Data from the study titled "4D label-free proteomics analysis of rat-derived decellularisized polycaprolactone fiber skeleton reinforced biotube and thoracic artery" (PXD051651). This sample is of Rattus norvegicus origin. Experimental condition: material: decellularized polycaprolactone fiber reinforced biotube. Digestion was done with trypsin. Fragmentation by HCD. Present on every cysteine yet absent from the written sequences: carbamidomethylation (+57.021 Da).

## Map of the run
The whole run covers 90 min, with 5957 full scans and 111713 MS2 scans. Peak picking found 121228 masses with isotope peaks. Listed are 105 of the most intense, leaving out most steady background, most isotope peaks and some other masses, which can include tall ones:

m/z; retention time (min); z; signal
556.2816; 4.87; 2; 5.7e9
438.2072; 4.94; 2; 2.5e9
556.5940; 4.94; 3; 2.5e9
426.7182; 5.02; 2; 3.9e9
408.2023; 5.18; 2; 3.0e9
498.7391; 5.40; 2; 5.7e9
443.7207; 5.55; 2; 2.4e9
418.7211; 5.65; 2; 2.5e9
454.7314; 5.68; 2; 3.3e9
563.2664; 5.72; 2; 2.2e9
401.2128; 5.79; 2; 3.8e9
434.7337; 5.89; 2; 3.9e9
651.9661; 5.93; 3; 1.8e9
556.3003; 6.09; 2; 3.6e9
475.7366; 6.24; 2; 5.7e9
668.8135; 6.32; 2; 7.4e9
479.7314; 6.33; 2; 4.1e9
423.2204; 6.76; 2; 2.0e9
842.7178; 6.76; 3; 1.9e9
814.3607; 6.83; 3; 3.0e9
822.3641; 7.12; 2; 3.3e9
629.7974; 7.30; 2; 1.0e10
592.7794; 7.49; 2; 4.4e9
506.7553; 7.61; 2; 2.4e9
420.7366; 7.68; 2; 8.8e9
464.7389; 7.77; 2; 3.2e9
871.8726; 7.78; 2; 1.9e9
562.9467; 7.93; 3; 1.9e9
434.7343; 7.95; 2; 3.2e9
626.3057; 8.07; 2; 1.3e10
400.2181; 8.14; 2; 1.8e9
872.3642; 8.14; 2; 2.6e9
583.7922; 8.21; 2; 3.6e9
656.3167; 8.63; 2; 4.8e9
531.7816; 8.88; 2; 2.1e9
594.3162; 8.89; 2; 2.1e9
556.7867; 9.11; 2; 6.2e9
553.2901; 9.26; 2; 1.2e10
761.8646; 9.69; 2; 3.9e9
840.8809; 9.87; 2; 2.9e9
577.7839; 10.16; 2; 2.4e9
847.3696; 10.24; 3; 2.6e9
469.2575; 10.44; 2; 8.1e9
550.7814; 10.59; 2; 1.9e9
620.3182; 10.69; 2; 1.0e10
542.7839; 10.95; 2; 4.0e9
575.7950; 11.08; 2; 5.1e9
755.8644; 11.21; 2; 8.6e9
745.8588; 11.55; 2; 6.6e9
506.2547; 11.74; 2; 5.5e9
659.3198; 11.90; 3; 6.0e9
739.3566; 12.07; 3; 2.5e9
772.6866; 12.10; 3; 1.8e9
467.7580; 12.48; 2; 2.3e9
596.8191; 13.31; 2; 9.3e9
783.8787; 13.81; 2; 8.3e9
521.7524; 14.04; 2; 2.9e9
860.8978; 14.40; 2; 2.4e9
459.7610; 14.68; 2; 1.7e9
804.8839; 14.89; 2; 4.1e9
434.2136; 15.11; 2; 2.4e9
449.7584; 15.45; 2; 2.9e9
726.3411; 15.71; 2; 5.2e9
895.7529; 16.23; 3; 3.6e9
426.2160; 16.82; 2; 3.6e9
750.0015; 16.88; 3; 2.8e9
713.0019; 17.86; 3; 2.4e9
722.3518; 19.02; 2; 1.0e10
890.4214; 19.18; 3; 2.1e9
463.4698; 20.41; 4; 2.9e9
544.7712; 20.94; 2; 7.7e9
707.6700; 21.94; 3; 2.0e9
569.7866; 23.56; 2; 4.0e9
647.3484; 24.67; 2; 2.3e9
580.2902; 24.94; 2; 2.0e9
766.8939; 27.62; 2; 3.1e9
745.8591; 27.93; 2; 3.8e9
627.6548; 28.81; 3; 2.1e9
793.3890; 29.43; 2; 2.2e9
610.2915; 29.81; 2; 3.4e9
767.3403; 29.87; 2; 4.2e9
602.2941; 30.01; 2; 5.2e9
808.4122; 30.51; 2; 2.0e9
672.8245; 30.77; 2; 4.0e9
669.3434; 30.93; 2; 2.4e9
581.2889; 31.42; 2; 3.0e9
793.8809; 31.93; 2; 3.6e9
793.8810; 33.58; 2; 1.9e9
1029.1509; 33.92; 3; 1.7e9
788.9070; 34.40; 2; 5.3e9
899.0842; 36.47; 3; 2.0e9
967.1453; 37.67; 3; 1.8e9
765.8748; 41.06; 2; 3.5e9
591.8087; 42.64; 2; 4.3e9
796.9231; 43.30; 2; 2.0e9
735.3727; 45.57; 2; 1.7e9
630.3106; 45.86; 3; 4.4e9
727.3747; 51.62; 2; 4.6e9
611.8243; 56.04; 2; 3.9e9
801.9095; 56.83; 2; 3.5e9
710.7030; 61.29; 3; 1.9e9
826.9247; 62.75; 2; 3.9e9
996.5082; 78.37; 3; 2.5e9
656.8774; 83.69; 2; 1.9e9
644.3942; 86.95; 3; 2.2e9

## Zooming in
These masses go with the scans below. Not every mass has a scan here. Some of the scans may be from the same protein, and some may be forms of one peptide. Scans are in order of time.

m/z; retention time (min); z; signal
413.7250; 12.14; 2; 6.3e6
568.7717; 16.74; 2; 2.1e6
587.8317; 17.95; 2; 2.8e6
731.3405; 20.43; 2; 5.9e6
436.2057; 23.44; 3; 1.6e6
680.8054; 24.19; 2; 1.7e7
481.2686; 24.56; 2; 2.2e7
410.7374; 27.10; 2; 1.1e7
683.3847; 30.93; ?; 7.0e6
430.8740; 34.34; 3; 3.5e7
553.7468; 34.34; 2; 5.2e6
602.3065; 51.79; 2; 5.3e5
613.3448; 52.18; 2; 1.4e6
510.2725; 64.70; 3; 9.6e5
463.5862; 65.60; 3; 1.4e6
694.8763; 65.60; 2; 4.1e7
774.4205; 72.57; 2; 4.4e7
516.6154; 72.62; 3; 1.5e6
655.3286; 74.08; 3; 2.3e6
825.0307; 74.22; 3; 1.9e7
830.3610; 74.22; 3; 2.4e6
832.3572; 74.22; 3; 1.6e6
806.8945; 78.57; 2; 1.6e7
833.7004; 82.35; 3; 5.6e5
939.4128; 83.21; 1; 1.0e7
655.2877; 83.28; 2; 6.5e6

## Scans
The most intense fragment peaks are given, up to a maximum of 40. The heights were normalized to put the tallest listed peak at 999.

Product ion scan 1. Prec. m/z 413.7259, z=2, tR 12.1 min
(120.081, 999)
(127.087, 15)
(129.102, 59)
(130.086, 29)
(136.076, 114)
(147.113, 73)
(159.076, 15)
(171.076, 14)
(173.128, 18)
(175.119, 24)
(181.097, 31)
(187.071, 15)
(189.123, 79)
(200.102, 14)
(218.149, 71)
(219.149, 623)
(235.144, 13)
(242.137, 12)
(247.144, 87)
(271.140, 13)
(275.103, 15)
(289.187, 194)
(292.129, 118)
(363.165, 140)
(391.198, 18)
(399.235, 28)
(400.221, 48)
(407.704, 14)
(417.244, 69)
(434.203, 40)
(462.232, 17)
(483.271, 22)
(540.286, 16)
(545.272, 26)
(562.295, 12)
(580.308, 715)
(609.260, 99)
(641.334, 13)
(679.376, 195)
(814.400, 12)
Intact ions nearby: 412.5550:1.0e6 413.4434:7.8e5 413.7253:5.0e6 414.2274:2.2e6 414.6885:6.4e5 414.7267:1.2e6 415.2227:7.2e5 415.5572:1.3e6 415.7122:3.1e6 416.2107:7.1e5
Labelled peaks: y1 +K at 147.113, y2 +A at 218.149, y3 +A at 289.187, y4 +Q at 417.244, y5 +Y at 580.308, y6 +V at 679.376, b2 +FV at 247.144, y1-H2O at 129.102, y1-NH3 at 130.086, y4-H2O at 399.235, y4-NH3 at 400.221, a2 at 219.149, int(QA) at 200.102, int(QAA) at 271.140, int(YQ) at 292.129, int(YQA) at 363.165, int(VYQ) at 391.198, int(YQAA) at 434.203, int(VYQA) at 462.232, immonium F at 120.081, immonium Y at 136.076
Candidate: FVYQAAK (0.99)

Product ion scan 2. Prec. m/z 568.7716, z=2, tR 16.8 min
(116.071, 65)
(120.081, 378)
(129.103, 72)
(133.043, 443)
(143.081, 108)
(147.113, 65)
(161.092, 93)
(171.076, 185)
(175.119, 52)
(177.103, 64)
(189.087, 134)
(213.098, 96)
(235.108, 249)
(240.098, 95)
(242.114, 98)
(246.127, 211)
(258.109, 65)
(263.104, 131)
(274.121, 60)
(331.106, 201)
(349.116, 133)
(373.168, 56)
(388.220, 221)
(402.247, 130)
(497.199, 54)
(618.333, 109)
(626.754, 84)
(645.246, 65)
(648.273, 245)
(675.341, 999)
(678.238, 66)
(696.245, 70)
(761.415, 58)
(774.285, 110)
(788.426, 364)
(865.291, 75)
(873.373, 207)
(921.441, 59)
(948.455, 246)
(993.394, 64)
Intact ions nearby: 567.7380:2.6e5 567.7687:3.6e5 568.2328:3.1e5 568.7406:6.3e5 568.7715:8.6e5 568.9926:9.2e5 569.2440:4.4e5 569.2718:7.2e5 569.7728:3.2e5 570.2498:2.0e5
Labelled peaks: y1 +R at 175.119, y3 +LN at 402.247, y6 +GTD at 675.341, y7 +I at 788.426, y8 +C at 948.455, b2 +ST at 189.087, b3 +C at 349.116, b2-H2O at 171.076, b3-H2O at 331.106, a2 at 161.092, int(CI-CO) at 246.127, int(CI) at 274.121, immonium C(cam) at 133.043
Candidate: STCIGTDLNR (0.99)

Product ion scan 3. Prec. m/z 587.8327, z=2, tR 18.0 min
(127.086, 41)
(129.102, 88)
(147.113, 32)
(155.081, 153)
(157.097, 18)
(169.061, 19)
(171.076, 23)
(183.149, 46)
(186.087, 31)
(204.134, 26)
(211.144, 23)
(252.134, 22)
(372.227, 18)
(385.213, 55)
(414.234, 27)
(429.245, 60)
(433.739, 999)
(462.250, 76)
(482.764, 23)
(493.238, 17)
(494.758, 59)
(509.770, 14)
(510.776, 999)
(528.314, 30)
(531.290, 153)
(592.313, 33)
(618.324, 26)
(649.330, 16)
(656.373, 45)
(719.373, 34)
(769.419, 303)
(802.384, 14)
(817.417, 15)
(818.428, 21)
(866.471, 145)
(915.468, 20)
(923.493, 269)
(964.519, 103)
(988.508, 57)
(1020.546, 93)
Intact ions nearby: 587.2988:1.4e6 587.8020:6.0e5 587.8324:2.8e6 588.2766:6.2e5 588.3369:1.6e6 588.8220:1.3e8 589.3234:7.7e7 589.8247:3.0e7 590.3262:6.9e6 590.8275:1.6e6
Labelled peaks: y1 +K at 147.113, y8 at 964.519, y8²⁺ at 482.764, y9²⁺ +P at 531.290, b2 +LP at 211.144, b7 at 802.384, b8 +L at 915.468, y1-H2O at 129.102, a2 at 183.149
Candidate: LPPNHQDLLK (0.90)

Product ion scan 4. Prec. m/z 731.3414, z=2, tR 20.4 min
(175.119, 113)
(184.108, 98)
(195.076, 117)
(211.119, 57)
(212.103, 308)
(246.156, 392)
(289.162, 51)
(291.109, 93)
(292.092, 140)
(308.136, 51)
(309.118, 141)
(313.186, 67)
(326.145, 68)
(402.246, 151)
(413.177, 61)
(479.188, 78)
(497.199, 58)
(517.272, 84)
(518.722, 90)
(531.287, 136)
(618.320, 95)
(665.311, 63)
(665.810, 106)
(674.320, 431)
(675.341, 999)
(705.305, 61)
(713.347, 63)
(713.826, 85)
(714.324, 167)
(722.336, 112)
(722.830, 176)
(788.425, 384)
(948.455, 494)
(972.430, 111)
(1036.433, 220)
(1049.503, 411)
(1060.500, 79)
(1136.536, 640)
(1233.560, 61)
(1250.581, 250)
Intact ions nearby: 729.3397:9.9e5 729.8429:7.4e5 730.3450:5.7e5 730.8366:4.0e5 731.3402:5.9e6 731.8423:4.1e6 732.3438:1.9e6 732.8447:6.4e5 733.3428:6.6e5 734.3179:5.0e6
Compared with scan 2, this peptide measures about 325.14 Da heavier. Shared peaks include that scan's y1, y3, y6, y7 and y8.
Labelled peaks: y1 +R at 175.119, y2 +N at 289.162, y3 +L at 402.246, y4 +D at 517.272, y5 +T at 618.320, y6 +G at 675.341, y7 +I at 788.425, y8 +C at 948.455, y9 +T at 1049.503, y10 +S at 1136.536, y11 +N at 1250.581, y12²⁺ +P at 674.320, b2 +NP at 212.103, b3 +N at 326.145, b4 +S at 413.177, y11-NH3 at 1233.560, y12-H2O²⁺ at 665.311, y12-NH3²⁺ at 665.810, b2-NH3 at 195.076, b3-H2O at 308.136, b3-NH3 at 309.118, b5-NH3 at 497.199, a2 at 184.108, prec-H2O²⁺ at 722.336, prec-NH3²⁺ at 722.830
Candidate: NPNSTCIGTDLNR (0.99)

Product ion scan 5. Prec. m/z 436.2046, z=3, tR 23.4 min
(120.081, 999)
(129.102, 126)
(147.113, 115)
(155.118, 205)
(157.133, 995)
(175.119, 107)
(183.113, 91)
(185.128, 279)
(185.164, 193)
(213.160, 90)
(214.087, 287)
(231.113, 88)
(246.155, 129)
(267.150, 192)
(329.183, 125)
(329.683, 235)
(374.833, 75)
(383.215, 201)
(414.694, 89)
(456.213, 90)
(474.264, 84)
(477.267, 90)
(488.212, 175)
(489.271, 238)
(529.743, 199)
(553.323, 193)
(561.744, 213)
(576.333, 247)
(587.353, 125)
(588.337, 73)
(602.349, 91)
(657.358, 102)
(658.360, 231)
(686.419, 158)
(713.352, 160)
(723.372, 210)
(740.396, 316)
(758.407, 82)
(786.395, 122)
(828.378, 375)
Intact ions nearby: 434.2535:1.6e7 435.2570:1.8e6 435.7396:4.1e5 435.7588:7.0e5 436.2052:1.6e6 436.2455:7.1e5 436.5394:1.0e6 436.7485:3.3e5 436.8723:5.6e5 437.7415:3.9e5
Labelled peaks: y1 +R at 175.119, y2 +A at 246.155, y3 +H at 383.215, y5 +GI at 553.323, y6 +C at 713.352, y7 +D at 828.378, y7²⁺ at 414.694, y8²⁺ +M(ox) at 488.212, y9²⁺ +F at 561.744, y9³⁺ at 374.833, b2 +AI at 185.128, y8-CH4SO²⁺ at 456.213, y9-CH4SO²⁺ at 529.743, a2 at 157.133, immonium F at 120.081
Candidate: AIFM(ox)DCGIHAR (0.99)

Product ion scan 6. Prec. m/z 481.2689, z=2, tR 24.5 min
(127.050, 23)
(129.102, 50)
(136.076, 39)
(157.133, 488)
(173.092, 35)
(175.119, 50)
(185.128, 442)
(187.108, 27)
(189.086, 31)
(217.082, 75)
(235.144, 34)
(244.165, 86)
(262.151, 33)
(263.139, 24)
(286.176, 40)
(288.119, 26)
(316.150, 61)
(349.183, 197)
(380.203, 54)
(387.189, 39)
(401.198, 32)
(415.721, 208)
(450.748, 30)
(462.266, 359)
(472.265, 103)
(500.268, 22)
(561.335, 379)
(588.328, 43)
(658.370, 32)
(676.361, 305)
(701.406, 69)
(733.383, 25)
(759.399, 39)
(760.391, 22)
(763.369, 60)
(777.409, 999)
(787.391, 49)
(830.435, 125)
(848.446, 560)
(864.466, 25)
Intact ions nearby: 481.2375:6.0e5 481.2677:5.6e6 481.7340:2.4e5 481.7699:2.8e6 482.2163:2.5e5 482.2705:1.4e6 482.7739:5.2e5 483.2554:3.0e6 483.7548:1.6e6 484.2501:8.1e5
Labelled peaks: y1 +R at 175.119, y2 +S at 262.151, y3 +S at 349.183, y4 +L at 462.266, y5 +V at 561.335, y6 +D at 676.361, y7 +T at 777.409, y8 +A at 848.446, b2 +IA at 185.128, b3 +T at 286.176, b4 +D at 401.198, b5 +V at 500.268, y7-H2O at 759.399, y7-H2O²⁺ at 380.203, y8-H2O at 830.435, y8-H2O²⁺ at 415.721, a2 at 157.133, prec-H2O²⁺ at 472.265, int(AT) at 173.092, int(TD-CO) at 189.086, int(TD) at 217.082, int(ATD) at 288.119, int(TDV) at 316.150, int(ATDV) at 387.189
Candidate: IATDVLSSR (0.99)

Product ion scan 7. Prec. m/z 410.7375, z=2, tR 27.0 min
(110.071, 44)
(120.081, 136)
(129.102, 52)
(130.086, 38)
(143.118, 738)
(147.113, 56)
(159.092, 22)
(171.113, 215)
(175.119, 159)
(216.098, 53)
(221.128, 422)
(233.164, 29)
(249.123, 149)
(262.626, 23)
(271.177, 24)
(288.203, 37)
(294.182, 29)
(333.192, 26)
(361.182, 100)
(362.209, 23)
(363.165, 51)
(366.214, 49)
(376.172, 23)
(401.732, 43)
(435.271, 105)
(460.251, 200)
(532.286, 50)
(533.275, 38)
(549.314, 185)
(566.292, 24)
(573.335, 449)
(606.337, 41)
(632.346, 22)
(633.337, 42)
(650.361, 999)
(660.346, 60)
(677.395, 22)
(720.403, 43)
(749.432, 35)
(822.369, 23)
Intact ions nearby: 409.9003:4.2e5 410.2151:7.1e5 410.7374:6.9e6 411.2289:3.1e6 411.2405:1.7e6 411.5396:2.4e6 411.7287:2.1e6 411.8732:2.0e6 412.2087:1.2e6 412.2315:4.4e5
Labelled peaks: y1 +R at 175.119, y2 +I at 288.203, y3 +F at 435.271, y4 +N at 549.314, y5 +T at 650.361, y6 +V at 749.432, b2 +AV at 171.113, b5 +TNF at 533.275, y2-NH3 at 271.177, y4-NH3 at 532.286, y5-H2O at 632.346, y5-NH3 at 633.337, y6-H2O²⁺ at 366.214, a2 at 143.118, prec-H2O²⁺ at 401.732, int(TN) at 216.098, int(TNF) at 363.165, immonium F at 120.081
Candidate: AVTNFIR (0.99)

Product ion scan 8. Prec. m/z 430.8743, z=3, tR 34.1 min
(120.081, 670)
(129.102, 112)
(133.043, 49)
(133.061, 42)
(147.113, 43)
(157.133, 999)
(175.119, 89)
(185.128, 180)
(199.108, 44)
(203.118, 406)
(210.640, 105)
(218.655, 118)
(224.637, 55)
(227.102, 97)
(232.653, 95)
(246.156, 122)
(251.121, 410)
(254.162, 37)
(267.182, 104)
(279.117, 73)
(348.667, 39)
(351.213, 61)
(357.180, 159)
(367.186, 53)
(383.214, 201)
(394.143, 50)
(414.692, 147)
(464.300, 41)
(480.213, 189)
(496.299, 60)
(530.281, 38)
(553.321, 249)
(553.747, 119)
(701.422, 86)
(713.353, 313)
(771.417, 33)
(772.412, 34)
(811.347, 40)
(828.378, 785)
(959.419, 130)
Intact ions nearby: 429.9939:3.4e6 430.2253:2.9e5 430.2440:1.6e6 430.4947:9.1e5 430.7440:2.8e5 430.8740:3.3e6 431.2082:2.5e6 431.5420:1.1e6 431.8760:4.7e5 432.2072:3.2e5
Against scan 5, the neutral mass is about 15.99 Da lighter. Recurring here: that scan's b2, y1, y2, y3, y5, y6, y7 and y7²⁺. Shifted by that mass, divided by the ion's charge: scan 5's y8²⁺ to 480.213, y9²⁺ to 553.747.
Labelled peaks: y1 +R at 175.119, y2 +A at 246.156, y3 +H at 383.214, y4 +I at 496.299, y5 +G at 553.321, y6 +C at 713.353, y6²⁺ at 357.180, y7 +D at 828.378, y7²⁺ at 414.692, y8 +M at 959.419, y8²⁺ at 480.213, y9²⁺ +F at 553.747, b2 +AI at 185.128, y6-NH3²⁺ at 348.667, y7-NH3 at 811.347, a2 at 157.133, int(FM-CO) at 251.121, int(FM) at 279.117, int(FMD) at 394.143, immonium F at 120.081, immonium C(cam) at 133.043
Candidate: AIFMDCGIHAR (0.99)

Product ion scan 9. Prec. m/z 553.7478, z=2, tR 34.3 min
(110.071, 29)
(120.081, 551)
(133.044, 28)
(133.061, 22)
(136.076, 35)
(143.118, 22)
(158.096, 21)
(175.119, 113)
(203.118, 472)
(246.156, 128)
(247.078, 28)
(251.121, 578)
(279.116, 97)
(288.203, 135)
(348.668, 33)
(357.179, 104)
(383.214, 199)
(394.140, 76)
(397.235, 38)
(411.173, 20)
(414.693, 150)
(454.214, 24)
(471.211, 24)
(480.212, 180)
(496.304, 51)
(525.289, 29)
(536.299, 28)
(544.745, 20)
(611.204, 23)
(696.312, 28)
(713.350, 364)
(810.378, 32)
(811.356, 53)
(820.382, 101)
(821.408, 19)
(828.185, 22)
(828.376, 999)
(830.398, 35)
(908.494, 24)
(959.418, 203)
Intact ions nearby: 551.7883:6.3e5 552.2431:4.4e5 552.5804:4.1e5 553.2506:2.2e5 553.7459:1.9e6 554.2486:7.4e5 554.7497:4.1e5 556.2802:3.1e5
Relative to scan 8, the neutral mass is about 184.12 Da lighter. The two peak together, so the shorter may have broken off the longer in the ion source. Recurring here: scan 8's y3, y4, y6, y6²⁺, y7, y7²⁺, y8 and y8²⁺.
Labelled peaks: y1 +R at 175.119, y2 +A at 246.156, y3 +H at 383.214, y4 +I at 496.304, y6 +CG at 713.350, y6²⁺ at 357.179, y7 +D at 828.376, y7²⁺ at 414.693, y8 +M at 959.418, y8²⁺ at 480.212, b2 +FM at 279.116, b3 +D at 394.140, y5-NH3 at 536.299, y6-NH3²⁺ at 348.668, y7-NH3 at 811.356, y8-H2O²⁺ at 471.211, a2 at 251.121, prec-H2O²⁺ at 544.745, immonium H at 110.071, immonium F at 120.081, immonium C(cam) at 133.044
Candidate: FMDCGIHAR (0.99)

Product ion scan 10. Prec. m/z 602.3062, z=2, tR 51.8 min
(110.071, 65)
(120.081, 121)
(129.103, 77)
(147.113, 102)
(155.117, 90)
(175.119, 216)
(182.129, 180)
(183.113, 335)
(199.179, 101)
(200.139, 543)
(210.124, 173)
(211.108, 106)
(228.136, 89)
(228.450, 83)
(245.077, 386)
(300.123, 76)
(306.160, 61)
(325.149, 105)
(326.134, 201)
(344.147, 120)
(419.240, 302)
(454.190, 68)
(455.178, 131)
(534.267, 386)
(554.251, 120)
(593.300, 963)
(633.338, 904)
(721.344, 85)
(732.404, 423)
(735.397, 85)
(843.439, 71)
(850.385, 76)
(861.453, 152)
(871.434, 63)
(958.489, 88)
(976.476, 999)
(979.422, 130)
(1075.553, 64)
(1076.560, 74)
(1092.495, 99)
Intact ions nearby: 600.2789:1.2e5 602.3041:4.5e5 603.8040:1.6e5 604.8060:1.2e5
Labelled peaks: y1 +R at 175.119, y2 +M at 306.160, y3 +I at 419.240, y4 +D at 534.267, y5 +V at 633.338, y6 +V at 732.404, y7 +E at 861.453, y8 +D at 976.476, y9 +V at 1075.553, b2 +QV at 228.136, y7-H2O at 843.439, b2-H2O at 210.124, b2-NH3 at 211.108, b3-H2O at 325.149, b3-NH3 at 326.134, b4-H2O at 454.190, b4-NH3 at 455.178, b5-NH3 at 554.251, a2 at 200.139, prec-H2O²⁺ at 593.300, int(DE) at 245.077, int(VDE) at 344.147, y9+i at 1076.560
Candidate: QVDEVVDIMR (0.99)

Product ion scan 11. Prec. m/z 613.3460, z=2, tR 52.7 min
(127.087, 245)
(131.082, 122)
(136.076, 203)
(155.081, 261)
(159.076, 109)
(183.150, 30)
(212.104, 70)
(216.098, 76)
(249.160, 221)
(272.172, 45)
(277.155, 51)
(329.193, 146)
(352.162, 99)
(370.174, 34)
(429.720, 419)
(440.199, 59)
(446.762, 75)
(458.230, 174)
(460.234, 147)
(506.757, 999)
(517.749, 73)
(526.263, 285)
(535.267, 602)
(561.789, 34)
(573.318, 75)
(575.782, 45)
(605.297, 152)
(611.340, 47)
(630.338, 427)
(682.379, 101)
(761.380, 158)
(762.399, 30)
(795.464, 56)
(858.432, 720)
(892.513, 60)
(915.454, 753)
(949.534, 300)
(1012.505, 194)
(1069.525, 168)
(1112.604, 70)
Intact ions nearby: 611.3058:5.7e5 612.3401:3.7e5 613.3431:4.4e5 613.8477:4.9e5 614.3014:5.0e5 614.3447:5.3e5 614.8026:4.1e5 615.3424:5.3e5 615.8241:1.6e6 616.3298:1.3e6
Labelled peaks: y5 at 611.340, y6 +A at 682.379, y7 +I at 795.464, y8 +P at 892.513, y8²⁺ at 446.762, y9 +G at 949.534, y10 +Y at 1112.604, b2 +IY at 277.155, a2 at 249.160, immonium Y at 136.076
Candidate: IYGPIASTIYK (0.90)

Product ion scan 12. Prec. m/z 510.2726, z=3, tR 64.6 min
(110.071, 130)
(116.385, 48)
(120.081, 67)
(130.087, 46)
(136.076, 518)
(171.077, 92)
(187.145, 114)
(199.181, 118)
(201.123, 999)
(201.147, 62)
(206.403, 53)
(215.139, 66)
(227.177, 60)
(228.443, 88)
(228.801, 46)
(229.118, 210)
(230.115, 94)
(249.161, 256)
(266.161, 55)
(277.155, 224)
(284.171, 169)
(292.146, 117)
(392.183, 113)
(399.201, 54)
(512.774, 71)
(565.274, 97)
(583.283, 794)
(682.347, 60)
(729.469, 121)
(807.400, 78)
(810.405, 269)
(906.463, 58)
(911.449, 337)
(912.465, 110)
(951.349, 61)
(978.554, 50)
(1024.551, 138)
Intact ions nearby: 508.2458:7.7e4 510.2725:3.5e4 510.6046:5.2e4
Labelled peaks: y2 +HK at 284.171, y3 +D at 399.201, y5 +PS at 583.283, y5²⁺ at 292.146, y6 +V at 682.347, y8 +GA at 810.405, y9 +T at 911.449, y10 +L at 1024.551, y10²⁺ at 512.774, b2 +DL at 229.118, b3 +Y at 392.183, y1-NH3 at 130.087, y2-H2O at 266.161, y5-H2O at 565.274, a2 at 201.123, int(LT-CO) at 187.145, int(LL-CO) at 199.181, int(LT) at 215.139, int(LL) at 227.177, int(TGA) at 230.115, int(LY-CO) at 249.161, int(LY) at 277.155, immonium H at 110.071, immonium Y at 136.076
Candidate: DLYLLTGAVPSDHK (0.99)

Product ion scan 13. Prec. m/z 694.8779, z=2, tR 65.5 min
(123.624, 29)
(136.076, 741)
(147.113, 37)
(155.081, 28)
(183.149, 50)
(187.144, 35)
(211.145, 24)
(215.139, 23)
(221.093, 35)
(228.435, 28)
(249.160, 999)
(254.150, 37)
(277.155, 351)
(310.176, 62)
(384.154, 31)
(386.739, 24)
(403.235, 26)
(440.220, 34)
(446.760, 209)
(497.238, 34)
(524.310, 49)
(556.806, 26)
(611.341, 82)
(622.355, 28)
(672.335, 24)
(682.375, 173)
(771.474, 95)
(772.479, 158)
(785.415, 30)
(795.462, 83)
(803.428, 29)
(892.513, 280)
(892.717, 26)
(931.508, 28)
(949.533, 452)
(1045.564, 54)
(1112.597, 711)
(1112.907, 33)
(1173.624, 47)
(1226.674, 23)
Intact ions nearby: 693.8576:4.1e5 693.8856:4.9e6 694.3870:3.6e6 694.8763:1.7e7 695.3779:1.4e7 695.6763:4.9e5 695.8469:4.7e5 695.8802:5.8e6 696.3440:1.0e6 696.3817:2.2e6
Relative to scan 11, this peptide measures about 163.06 Da heavier. Shared peaks include that scan's y5, y6, y7, y8, y8²⁺, y9 and y10. Shifted by that mass: that scan's b2 to 440.220 (b3 here).
Labelled peaks: y1 +K at 147.113, y2 +Y at 310.176, y4 +TI at 524.310, y5 +S at 611.341, y6 +A at 682.375, y7 +I at 795.462, y8 +P at 892.513, y8²⁺ at 446.760, y9 +G at 949.533, y10 +Y at 1112.597, y10²⁺ at 556.806, b2 +YI at 277.155, b3 +Y at 440.220, b4 +G at 497.238, a2 at 249.160, int(GP) at 155.081, int(PI-CO) at 183.149, int(TI-CO) at 187.144, int(PI) at 211.145, int(TI) at 215.139, int(YG) at 221.093, immonium Y at 136.076
Candidate: YIYGPIASTIYK (0.99)

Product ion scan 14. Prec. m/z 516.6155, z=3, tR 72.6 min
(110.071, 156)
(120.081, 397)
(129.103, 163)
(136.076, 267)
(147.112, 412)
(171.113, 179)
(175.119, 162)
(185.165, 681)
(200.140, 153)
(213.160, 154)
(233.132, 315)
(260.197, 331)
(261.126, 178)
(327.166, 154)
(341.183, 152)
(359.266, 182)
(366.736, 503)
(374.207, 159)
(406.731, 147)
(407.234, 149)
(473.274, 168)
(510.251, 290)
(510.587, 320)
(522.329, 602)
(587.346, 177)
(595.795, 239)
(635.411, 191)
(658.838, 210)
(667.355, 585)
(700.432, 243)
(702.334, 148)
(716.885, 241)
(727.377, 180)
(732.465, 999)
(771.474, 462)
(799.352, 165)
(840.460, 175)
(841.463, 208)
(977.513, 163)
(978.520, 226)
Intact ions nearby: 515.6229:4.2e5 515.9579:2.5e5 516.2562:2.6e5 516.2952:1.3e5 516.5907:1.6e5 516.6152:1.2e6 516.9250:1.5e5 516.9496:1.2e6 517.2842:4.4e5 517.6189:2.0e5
Labelled peaks: y1 +K at 147.112, y2 +L at 260.197, y3 +V at 359.266, y4 +Y at 522.329, y5 +L at 635.411, y6 +P at 732.465, y6²⁺ at 366.736, b2 +IG at 171.113, b7 at 702.334, y1-H2O at 129.103, b4-H2O at 341.183, b8-NH3 at 799.352, int(PLY) at 374.207, int(PLYV) at 473.274, immonium Y at 136.076
Candidate: IGSTVEDNPLYVLK (0.99)

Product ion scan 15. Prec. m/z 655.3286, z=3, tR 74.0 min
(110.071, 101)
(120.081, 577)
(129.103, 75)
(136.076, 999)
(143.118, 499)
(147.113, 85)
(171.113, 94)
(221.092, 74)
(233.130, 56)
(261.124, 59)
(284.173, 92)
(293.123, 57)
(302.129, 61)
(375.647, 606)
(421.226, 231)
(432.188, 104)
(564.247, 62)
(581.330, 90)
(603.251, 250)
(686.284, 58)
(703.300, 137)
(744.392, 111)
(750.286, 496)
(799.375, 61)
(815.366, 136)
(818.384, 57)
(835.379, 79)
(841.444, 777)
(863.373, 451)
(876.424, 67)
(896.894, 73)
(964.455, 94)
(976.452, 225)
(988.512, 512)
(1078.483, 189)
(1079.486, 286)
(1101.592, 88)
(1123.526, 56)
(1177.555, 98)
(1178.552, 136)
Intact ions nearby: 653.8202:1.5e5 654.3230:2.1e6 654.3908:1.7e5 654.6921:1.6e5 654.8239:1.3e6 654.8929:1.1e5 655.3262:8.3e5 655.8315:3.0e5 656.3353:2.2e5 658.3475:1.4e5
Labelled peaks: y1 +K at 147.113, y5 at 581.330, y6 +Y at 744.392, y7 +P at 841.444, y7²⁺ at 421.226, y8 +F at 988.512, y9 +L at 1101.592, b5 at 603.251, b5²⁺ at 302.129, b6 +M(ox) at 750.286, b6²⁺ at 375.647, b7 +L at 863.373, b7²⁺ at 432.188, b8 +L at 976.452, b9 +F at 1123.526, y1-H2O at 129.103, b5-H2O²⁺ at 293.123, b6-CH4SO at 686.284, b7-CH4SO at 799.375, a7 at 835.379, int(YG) at 221.092, int(M(ox)L-CO) at 233.130, int(M(ox)L) at 261.124, immonium H at 110.071, immonium F at 120.081, immonium Y at 136.076
Candidate: HSYSQM(ox)LLFPYGYTIK (0.99)

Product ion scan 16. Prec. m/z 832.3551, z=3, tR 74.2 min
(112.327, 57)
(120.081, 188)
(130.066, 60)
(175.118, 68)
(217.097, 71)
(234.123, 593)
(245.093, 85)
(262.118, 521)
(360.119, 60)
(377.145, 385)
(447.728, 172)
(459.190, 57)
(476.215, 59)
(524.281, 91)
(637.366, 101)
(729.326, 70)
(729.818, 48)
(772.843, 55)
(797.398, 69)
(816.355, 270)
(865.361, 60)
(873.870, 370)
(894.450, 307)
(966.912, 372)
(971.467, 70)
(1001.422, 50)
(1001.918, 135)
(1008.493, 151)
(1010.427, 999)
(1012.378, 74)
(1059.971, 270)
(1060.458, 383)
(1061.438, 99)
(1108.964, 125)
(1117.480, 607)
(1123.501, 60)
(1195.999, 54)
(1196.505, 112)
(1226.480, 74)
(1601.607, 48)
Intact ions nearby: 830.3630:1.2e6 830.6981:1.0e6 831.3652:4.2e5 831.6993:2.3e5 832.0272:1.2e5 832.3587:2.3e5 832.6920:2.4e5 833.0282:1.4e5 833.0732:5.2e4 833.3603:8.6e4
Labelled peaks: y1 +R at 175.118, y4 +SVY at 524.281, y5 +L at 637.366, y6 +C at 797.398, y7 +P at 894.450, y7²⁺ at 447.728, y8 +N at 1008.493, y12²⁺ at 729.326, y13²⁺ +S at 772.843, y14²⁺ +S at 816.355, y15²⁺ +D at 873.870, y16²⁺ +W at 966.912, y17²⁺ +S at 1010.427, y18²⁺ +V at 1059.971, y19²⁺ +D at 1117.480, b2 +NF at 262.118, b3 +D at 377.145, b4 +V at 476.215, b14 at 1601.607, y15-NH3²⁺ at 865.361, y17-H2O²⁺ at 1001.422, y17-NH3²⁺ at 1001.918, y19-NH3²⁺ at 1108.964, b2-NH3 at 245.093, b3-NH3 at 360.119, b4-NH3 at 459.190, a2 at 234.123, immonium F at 120.081
Candidate: NFDVSWDSSPNTDNPCLSVYR, carrying a sodium ion in place of a proton (+21.982 Da) at an undetermined site (0.90)

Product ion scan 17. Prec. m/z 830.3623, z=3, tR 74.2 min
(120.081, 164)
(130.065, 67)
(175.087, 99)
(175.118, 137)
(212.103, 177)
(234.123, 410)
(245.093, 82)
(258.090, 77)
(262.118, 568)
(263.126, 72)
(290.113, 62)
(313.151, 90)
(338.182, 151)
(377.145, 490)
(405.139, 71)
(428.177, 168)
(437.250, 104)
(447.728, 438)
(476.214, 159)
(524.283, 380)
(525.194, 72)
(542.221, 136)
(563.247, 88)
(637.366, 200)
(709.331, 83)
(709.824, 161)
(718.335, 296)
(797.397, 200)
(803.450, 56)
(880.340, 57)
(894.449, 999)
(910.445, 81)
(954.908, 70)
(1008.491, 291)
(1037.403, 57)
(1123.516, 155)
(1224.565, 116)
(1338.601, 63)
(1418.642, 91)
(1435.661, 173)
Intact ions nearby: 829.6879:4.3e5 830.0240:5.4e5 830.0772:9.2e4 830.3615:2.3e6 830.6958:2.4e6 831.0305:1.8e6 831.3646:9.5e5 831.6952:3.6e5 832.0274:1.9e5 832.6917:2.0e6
Compared with scan 16, this peptide measures about 5.98 Da lighter. Recurring here: that scan's b4, y1, y4, y5, y6, y7, y7²⁺ and y8.
Labelled peaks: y1 +R at 175.118, y2 +Y at 338.182, y3 +V at 437.250, y4 +S at 524.283, y5 +L at 637.366, y6 +C at 797.397, y7 +P at 894.449, y7²⁺ at 447.728, y8 +N at 1008.491, y9 +D at 1123.516, y10 +T at 1224.565, y11 +N at 1338.601, y12 +P at 1435.661, y12²⁺ at 718.335, b2 +NF at 262.118, b3 +D at 377.145, b4 +V at 476.214, b5 +S at 563.247, b7 +W(ox)D at 880.340, y12-NH3 at 1418.642, y12-H2O²⁺ at 709.331, y12-NH3²⁺ at 709.824, y16-H2O²⁺ at 954.908, b2-NH3 at 245.093, a2 at 234.123, int(PN) at 212.103, int(PC) at 258.090, int(SW(ox)) at 290.113, int(PNT) at 313.151, int(SW(ox)D) at 405.139, int(PNTD) at 428.177, int(PNTDN) at 542.221, immonium F at 120.081
Candidate: NFDVSW(ox)DSSPNTDNPCLSVYR (0.70) / something unlisted (0.30)

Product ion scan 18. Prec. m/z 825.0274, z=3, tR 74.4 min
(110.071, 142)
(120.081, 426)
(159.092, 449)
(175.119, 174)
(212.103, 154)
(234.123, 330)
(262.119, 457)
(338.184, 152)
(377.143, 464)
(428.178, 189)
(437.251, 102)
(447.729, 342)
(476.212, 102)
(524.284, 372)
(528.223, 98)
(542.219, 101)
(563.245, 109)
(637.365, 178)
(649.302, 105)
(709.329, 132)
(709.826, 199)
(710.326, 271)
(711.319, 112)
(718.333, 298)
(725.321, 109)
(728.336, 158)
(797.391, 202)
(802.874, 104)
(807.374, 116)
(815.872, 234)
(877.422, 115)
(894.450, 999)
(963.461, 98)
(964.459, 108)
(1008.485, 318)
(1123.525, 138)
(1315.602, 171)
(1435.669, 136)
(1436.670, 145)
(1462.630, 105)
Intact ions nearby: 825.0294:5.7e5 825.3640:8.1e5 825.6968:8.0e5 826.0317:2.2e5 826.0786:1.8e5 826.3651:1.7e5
Against scan 16, this peptide measures about 21.98 Da lighter. Shared peaks include scan 16's b4, y1, y4, y5, y6, y7, y7²⁺ and y8. Shifted by that mass, divided by the ion's charge: scan 16's y12²⁺ to 718.333.
Labelled peaks: y1 +R at 175.119, y2 +Y at 338.184, y3 +V at 437.251, y4 +S at 524.284, y5 +L at 637.365, y6 +C at 797.391, y7 +P at 894.450, y7²⁺ at 447.729, y8 +N at 1008.485, y9 +D at 1123.525, y12 +PNT at 1435.669, y12²⁺ at 718.333, b2 +NF at 262.119, b3 +D at 377.143, b4 +V at 476.212, b5 +S at 563.245, y7-NH3 at 877.422, y12-H2O²⁺ at 709.329, y12-NH3²⁺ at 709.826, a2 at 234.123, int(PN) at 212.103, int(PNTD) at 428.178, int(PNTDN) at 542.219, immonium F at 120.081, immonium W at 159.092, y12-NH3²⁺+i at 710.326, y12+i at 1436.670
Candidate: NFDVSWDSSPNTDNPCLSVYR (0.99)

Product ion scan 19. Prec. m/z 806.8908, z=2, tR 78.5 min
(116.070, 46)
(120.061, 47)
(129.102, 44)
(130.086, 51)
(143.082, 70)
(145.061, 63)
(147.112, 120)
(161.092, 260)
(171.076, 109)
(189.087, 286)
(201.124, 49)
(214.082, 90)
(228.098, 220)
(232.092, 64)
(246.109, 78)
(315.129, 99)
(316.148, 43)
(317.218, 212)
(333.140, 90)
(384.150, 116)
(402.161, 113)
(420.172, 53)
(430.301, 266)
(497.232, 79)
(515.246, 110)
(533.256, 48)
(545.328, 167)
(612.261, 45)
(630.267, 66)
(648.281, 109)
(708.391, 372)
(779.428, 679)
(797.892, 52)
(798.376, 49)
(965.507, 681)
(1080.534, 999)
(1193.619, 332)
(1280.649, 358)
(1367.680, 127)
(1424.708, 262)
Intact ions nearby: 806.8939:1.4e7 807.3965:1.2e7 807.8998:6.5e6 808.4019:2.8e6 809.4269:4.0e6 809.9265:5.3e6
Labelled peaks: y1 +K at 147.112, y3 +GI at 317.218, y4 +L at 430.301, y5 +D at 545.328, y6 +Y at 708.391, y7 +A at 779.428, y8 +W at 965.507, y9 +D at 1080.534, y10 +L at 1193.619, y11 +S at 1280.649, y12 +S at 1367.680, y13 +G at 1424.708, b2 +TS at 189.087, b3 +G at 246.109, b4 +S at 333.140, b5 +S at 420.172, b6 +L at 533.256, b7 +D at 648.281, y1-H2O at 129.102, y1-NH3 at 130.086, b2-H2O at 171.076, b3-H2O at 228.098, b4-H2O at 315.129, b5-H2O at 402.161, b6-H2O at 515.246, b7-H2O at 630.267, a2 at 161.092, prec-H2O²⁺ at 797.892, prec-NH3²⁺ at 798.376, int(SG) at 145.061, int(SL) at 201.124, int(SGS-H2O) at 214.082, int(SGS) at 232.092, int(SLD) at 316.148
Candidate: TSGSSLDWAYDLGIK (0.90)

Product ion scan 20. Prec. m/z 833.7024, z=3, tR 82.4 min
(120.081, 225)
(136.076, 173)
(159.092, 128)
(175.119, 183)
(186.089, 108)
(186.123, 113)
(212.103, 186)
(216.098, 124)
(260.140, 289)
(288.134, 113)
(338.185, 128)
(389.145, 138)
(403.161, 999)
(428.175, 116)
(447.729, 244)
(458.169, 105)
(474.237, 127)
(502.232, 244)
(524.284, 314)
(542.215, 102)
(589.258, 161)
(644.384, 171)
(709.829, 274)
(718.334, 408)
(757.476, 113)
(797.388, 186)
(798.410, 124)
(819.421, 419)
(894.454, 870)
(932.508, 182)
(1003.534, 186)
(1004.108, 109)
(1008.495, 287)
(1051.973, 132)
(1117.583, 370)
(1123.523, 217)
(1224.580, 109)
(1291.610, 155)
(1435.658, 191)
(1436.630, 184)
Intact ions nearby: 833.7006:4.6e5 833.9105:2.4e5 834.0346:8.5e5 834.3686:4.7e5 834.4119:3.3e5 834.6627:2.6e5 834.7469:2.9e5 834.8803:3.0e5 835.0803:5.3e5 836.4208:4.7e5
Relative to scan 18, the neutral mass is about 26.03 Da heavier. Shared peaks include that scan's y4, y6, y7, y7²⁺, y8, y9, y12 and y12²⁺. Moved by the same mass: that scan's b3 to 403.161, b4 to 502.232, b5 to 589.258.
Labelled peaks: y1 +R at 175.119, y2 +Y at 338.185, y4 +SV at 524.284, y6 +CL at 797.388, y7 +P at 894.454, y7²⁺ at 447.729, y8 +N at 1008.495, y9 +D at 1123.523, y10 +T at 1224.580, y12 +PN at 1435.658, y12²⁺ at 718.334, b2 +(+26)-NF at 288.134, b3 +D at 403.161, b4 +V at 502.232, b5 +S at 589.258, y12-NH3²⁺ at 709.829, a2 at 260.140, a4 at 474.237, int(PN) at 212.103, int(NT) at 216.098, int(SWD) at 389.145, int(PNTD) at 428.175, immonium F at 120.081, immonium Y at 136.076, immonium W at 159.092
Candidate: (+26)-NFDVSWDSSPNTDNPCLSVYR (0.90)

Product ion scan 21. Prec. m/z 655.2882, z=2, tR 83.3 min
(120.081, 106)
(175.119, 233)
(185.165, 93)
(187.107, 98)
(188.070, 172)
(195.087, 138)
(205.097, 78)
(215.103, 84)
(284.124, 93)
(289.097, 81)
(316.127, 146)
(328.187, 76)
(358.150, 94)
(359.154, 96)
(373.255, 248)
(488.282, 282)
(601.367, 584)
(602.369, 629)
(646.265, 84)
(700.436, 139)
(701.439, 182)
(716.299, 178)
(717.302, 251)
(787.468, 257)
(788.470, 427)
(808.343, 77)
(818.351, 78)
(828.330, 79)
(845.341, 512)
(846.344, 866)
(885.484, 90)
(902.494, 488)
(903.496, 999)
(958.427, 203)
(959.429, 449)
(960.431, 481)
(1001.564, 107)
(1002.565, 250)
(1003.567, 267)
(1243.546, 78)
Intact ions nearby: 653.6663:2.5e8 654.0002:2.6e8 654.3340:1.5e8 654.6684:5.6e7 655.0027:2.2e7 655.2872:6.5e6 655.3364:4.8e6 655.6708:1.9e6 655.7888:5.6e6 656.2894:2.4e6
Labelled peaks: y1 +W at 205.097, y6 at 808.343, b2 +EW at 316.127, immonium F at 120.081
Candidate: EWVSPAFCQW (0.50) / something unlisted (0.50)

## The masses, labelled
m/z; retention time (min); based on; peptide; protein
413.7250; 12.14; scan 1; FVYQAAK; Cpa3
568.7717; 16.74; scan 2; STCIGTDLNR; Cpa3
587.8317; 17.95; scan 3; LPPNHQDLLK; Cpa3
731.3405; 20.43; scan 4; NPNSTCIGTDLNR; Cpa3
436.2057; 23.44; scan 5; AIFM(ox)DCGIHAR; Cpa3
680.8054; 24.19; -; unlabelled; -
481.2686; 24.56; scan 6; IATDVLSSR; Cpa3
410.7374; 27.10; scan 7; AVTNFIR; Cpa3
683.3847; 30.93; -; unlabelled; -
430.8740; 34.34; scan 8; AIFMDCGIHAR; Cpa3
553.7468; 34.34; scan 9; FMDCGIHAR; Cpa3
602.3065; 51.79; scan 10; QVDEVVDIMR; Vamp3 (or a close relative)
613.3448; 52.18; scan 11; IYGPIASTIYK; Cpa3
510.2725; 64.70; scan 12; DLYLLTGAVPSDHK; Endod1
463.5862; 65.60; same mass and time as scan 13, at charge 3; YIYGPIASTIYK; Cpa3
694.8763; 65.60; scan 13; YIYGPIASTIYK; Cpa3
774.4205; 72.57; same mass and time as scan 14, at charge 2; IGSTVEDNPLYVLK; Cpa3
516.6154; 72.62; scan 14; IGSTVEDNPLYVLK; Cpa3
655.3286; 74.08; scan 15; HSYSQM(ox)LLFPYGYTIK; Cpa3
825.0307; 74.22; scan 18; NFDVSWDSSPNTDNPCLSVYR; Cpa3
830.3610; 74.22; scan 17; NFDVSW(ox)DSSPNTDNPCLSVYR (uncertain); Cpa3, if the peptide is right
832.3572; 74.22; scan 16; NFDVSWDSSPNTDNPCLSVYR, carrying a sodium ion in place of a proton (+21.982 Da) at an undetermined site; Cpa3
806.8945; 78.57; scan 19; TSGSSLDWAYDLGIK; Cpa3
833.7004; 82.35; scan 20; (+26)-NFDVSWDSSPNTDNPCLSVYR; Cpa3
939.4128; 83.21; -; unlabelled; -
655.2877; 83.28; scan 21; EWVSPAFCQW (uncertain); Cpa3, if the peptide is right

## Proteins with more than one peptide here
- Scans 1, 2, 3, 4, 5, 6, 7, 8, 9, 11, 13, 14, 15, 16, 18, 19 and 20: 14 peptides of Mast cell carboxypeptidase A (Cpa3, P21961). These scans cover residues 140-153, 163-173, 184-190, 235-268, 280-286, 299-324, 328-336 and 341-367 of its 412 residues. Scans 17 and 21 may belong here too.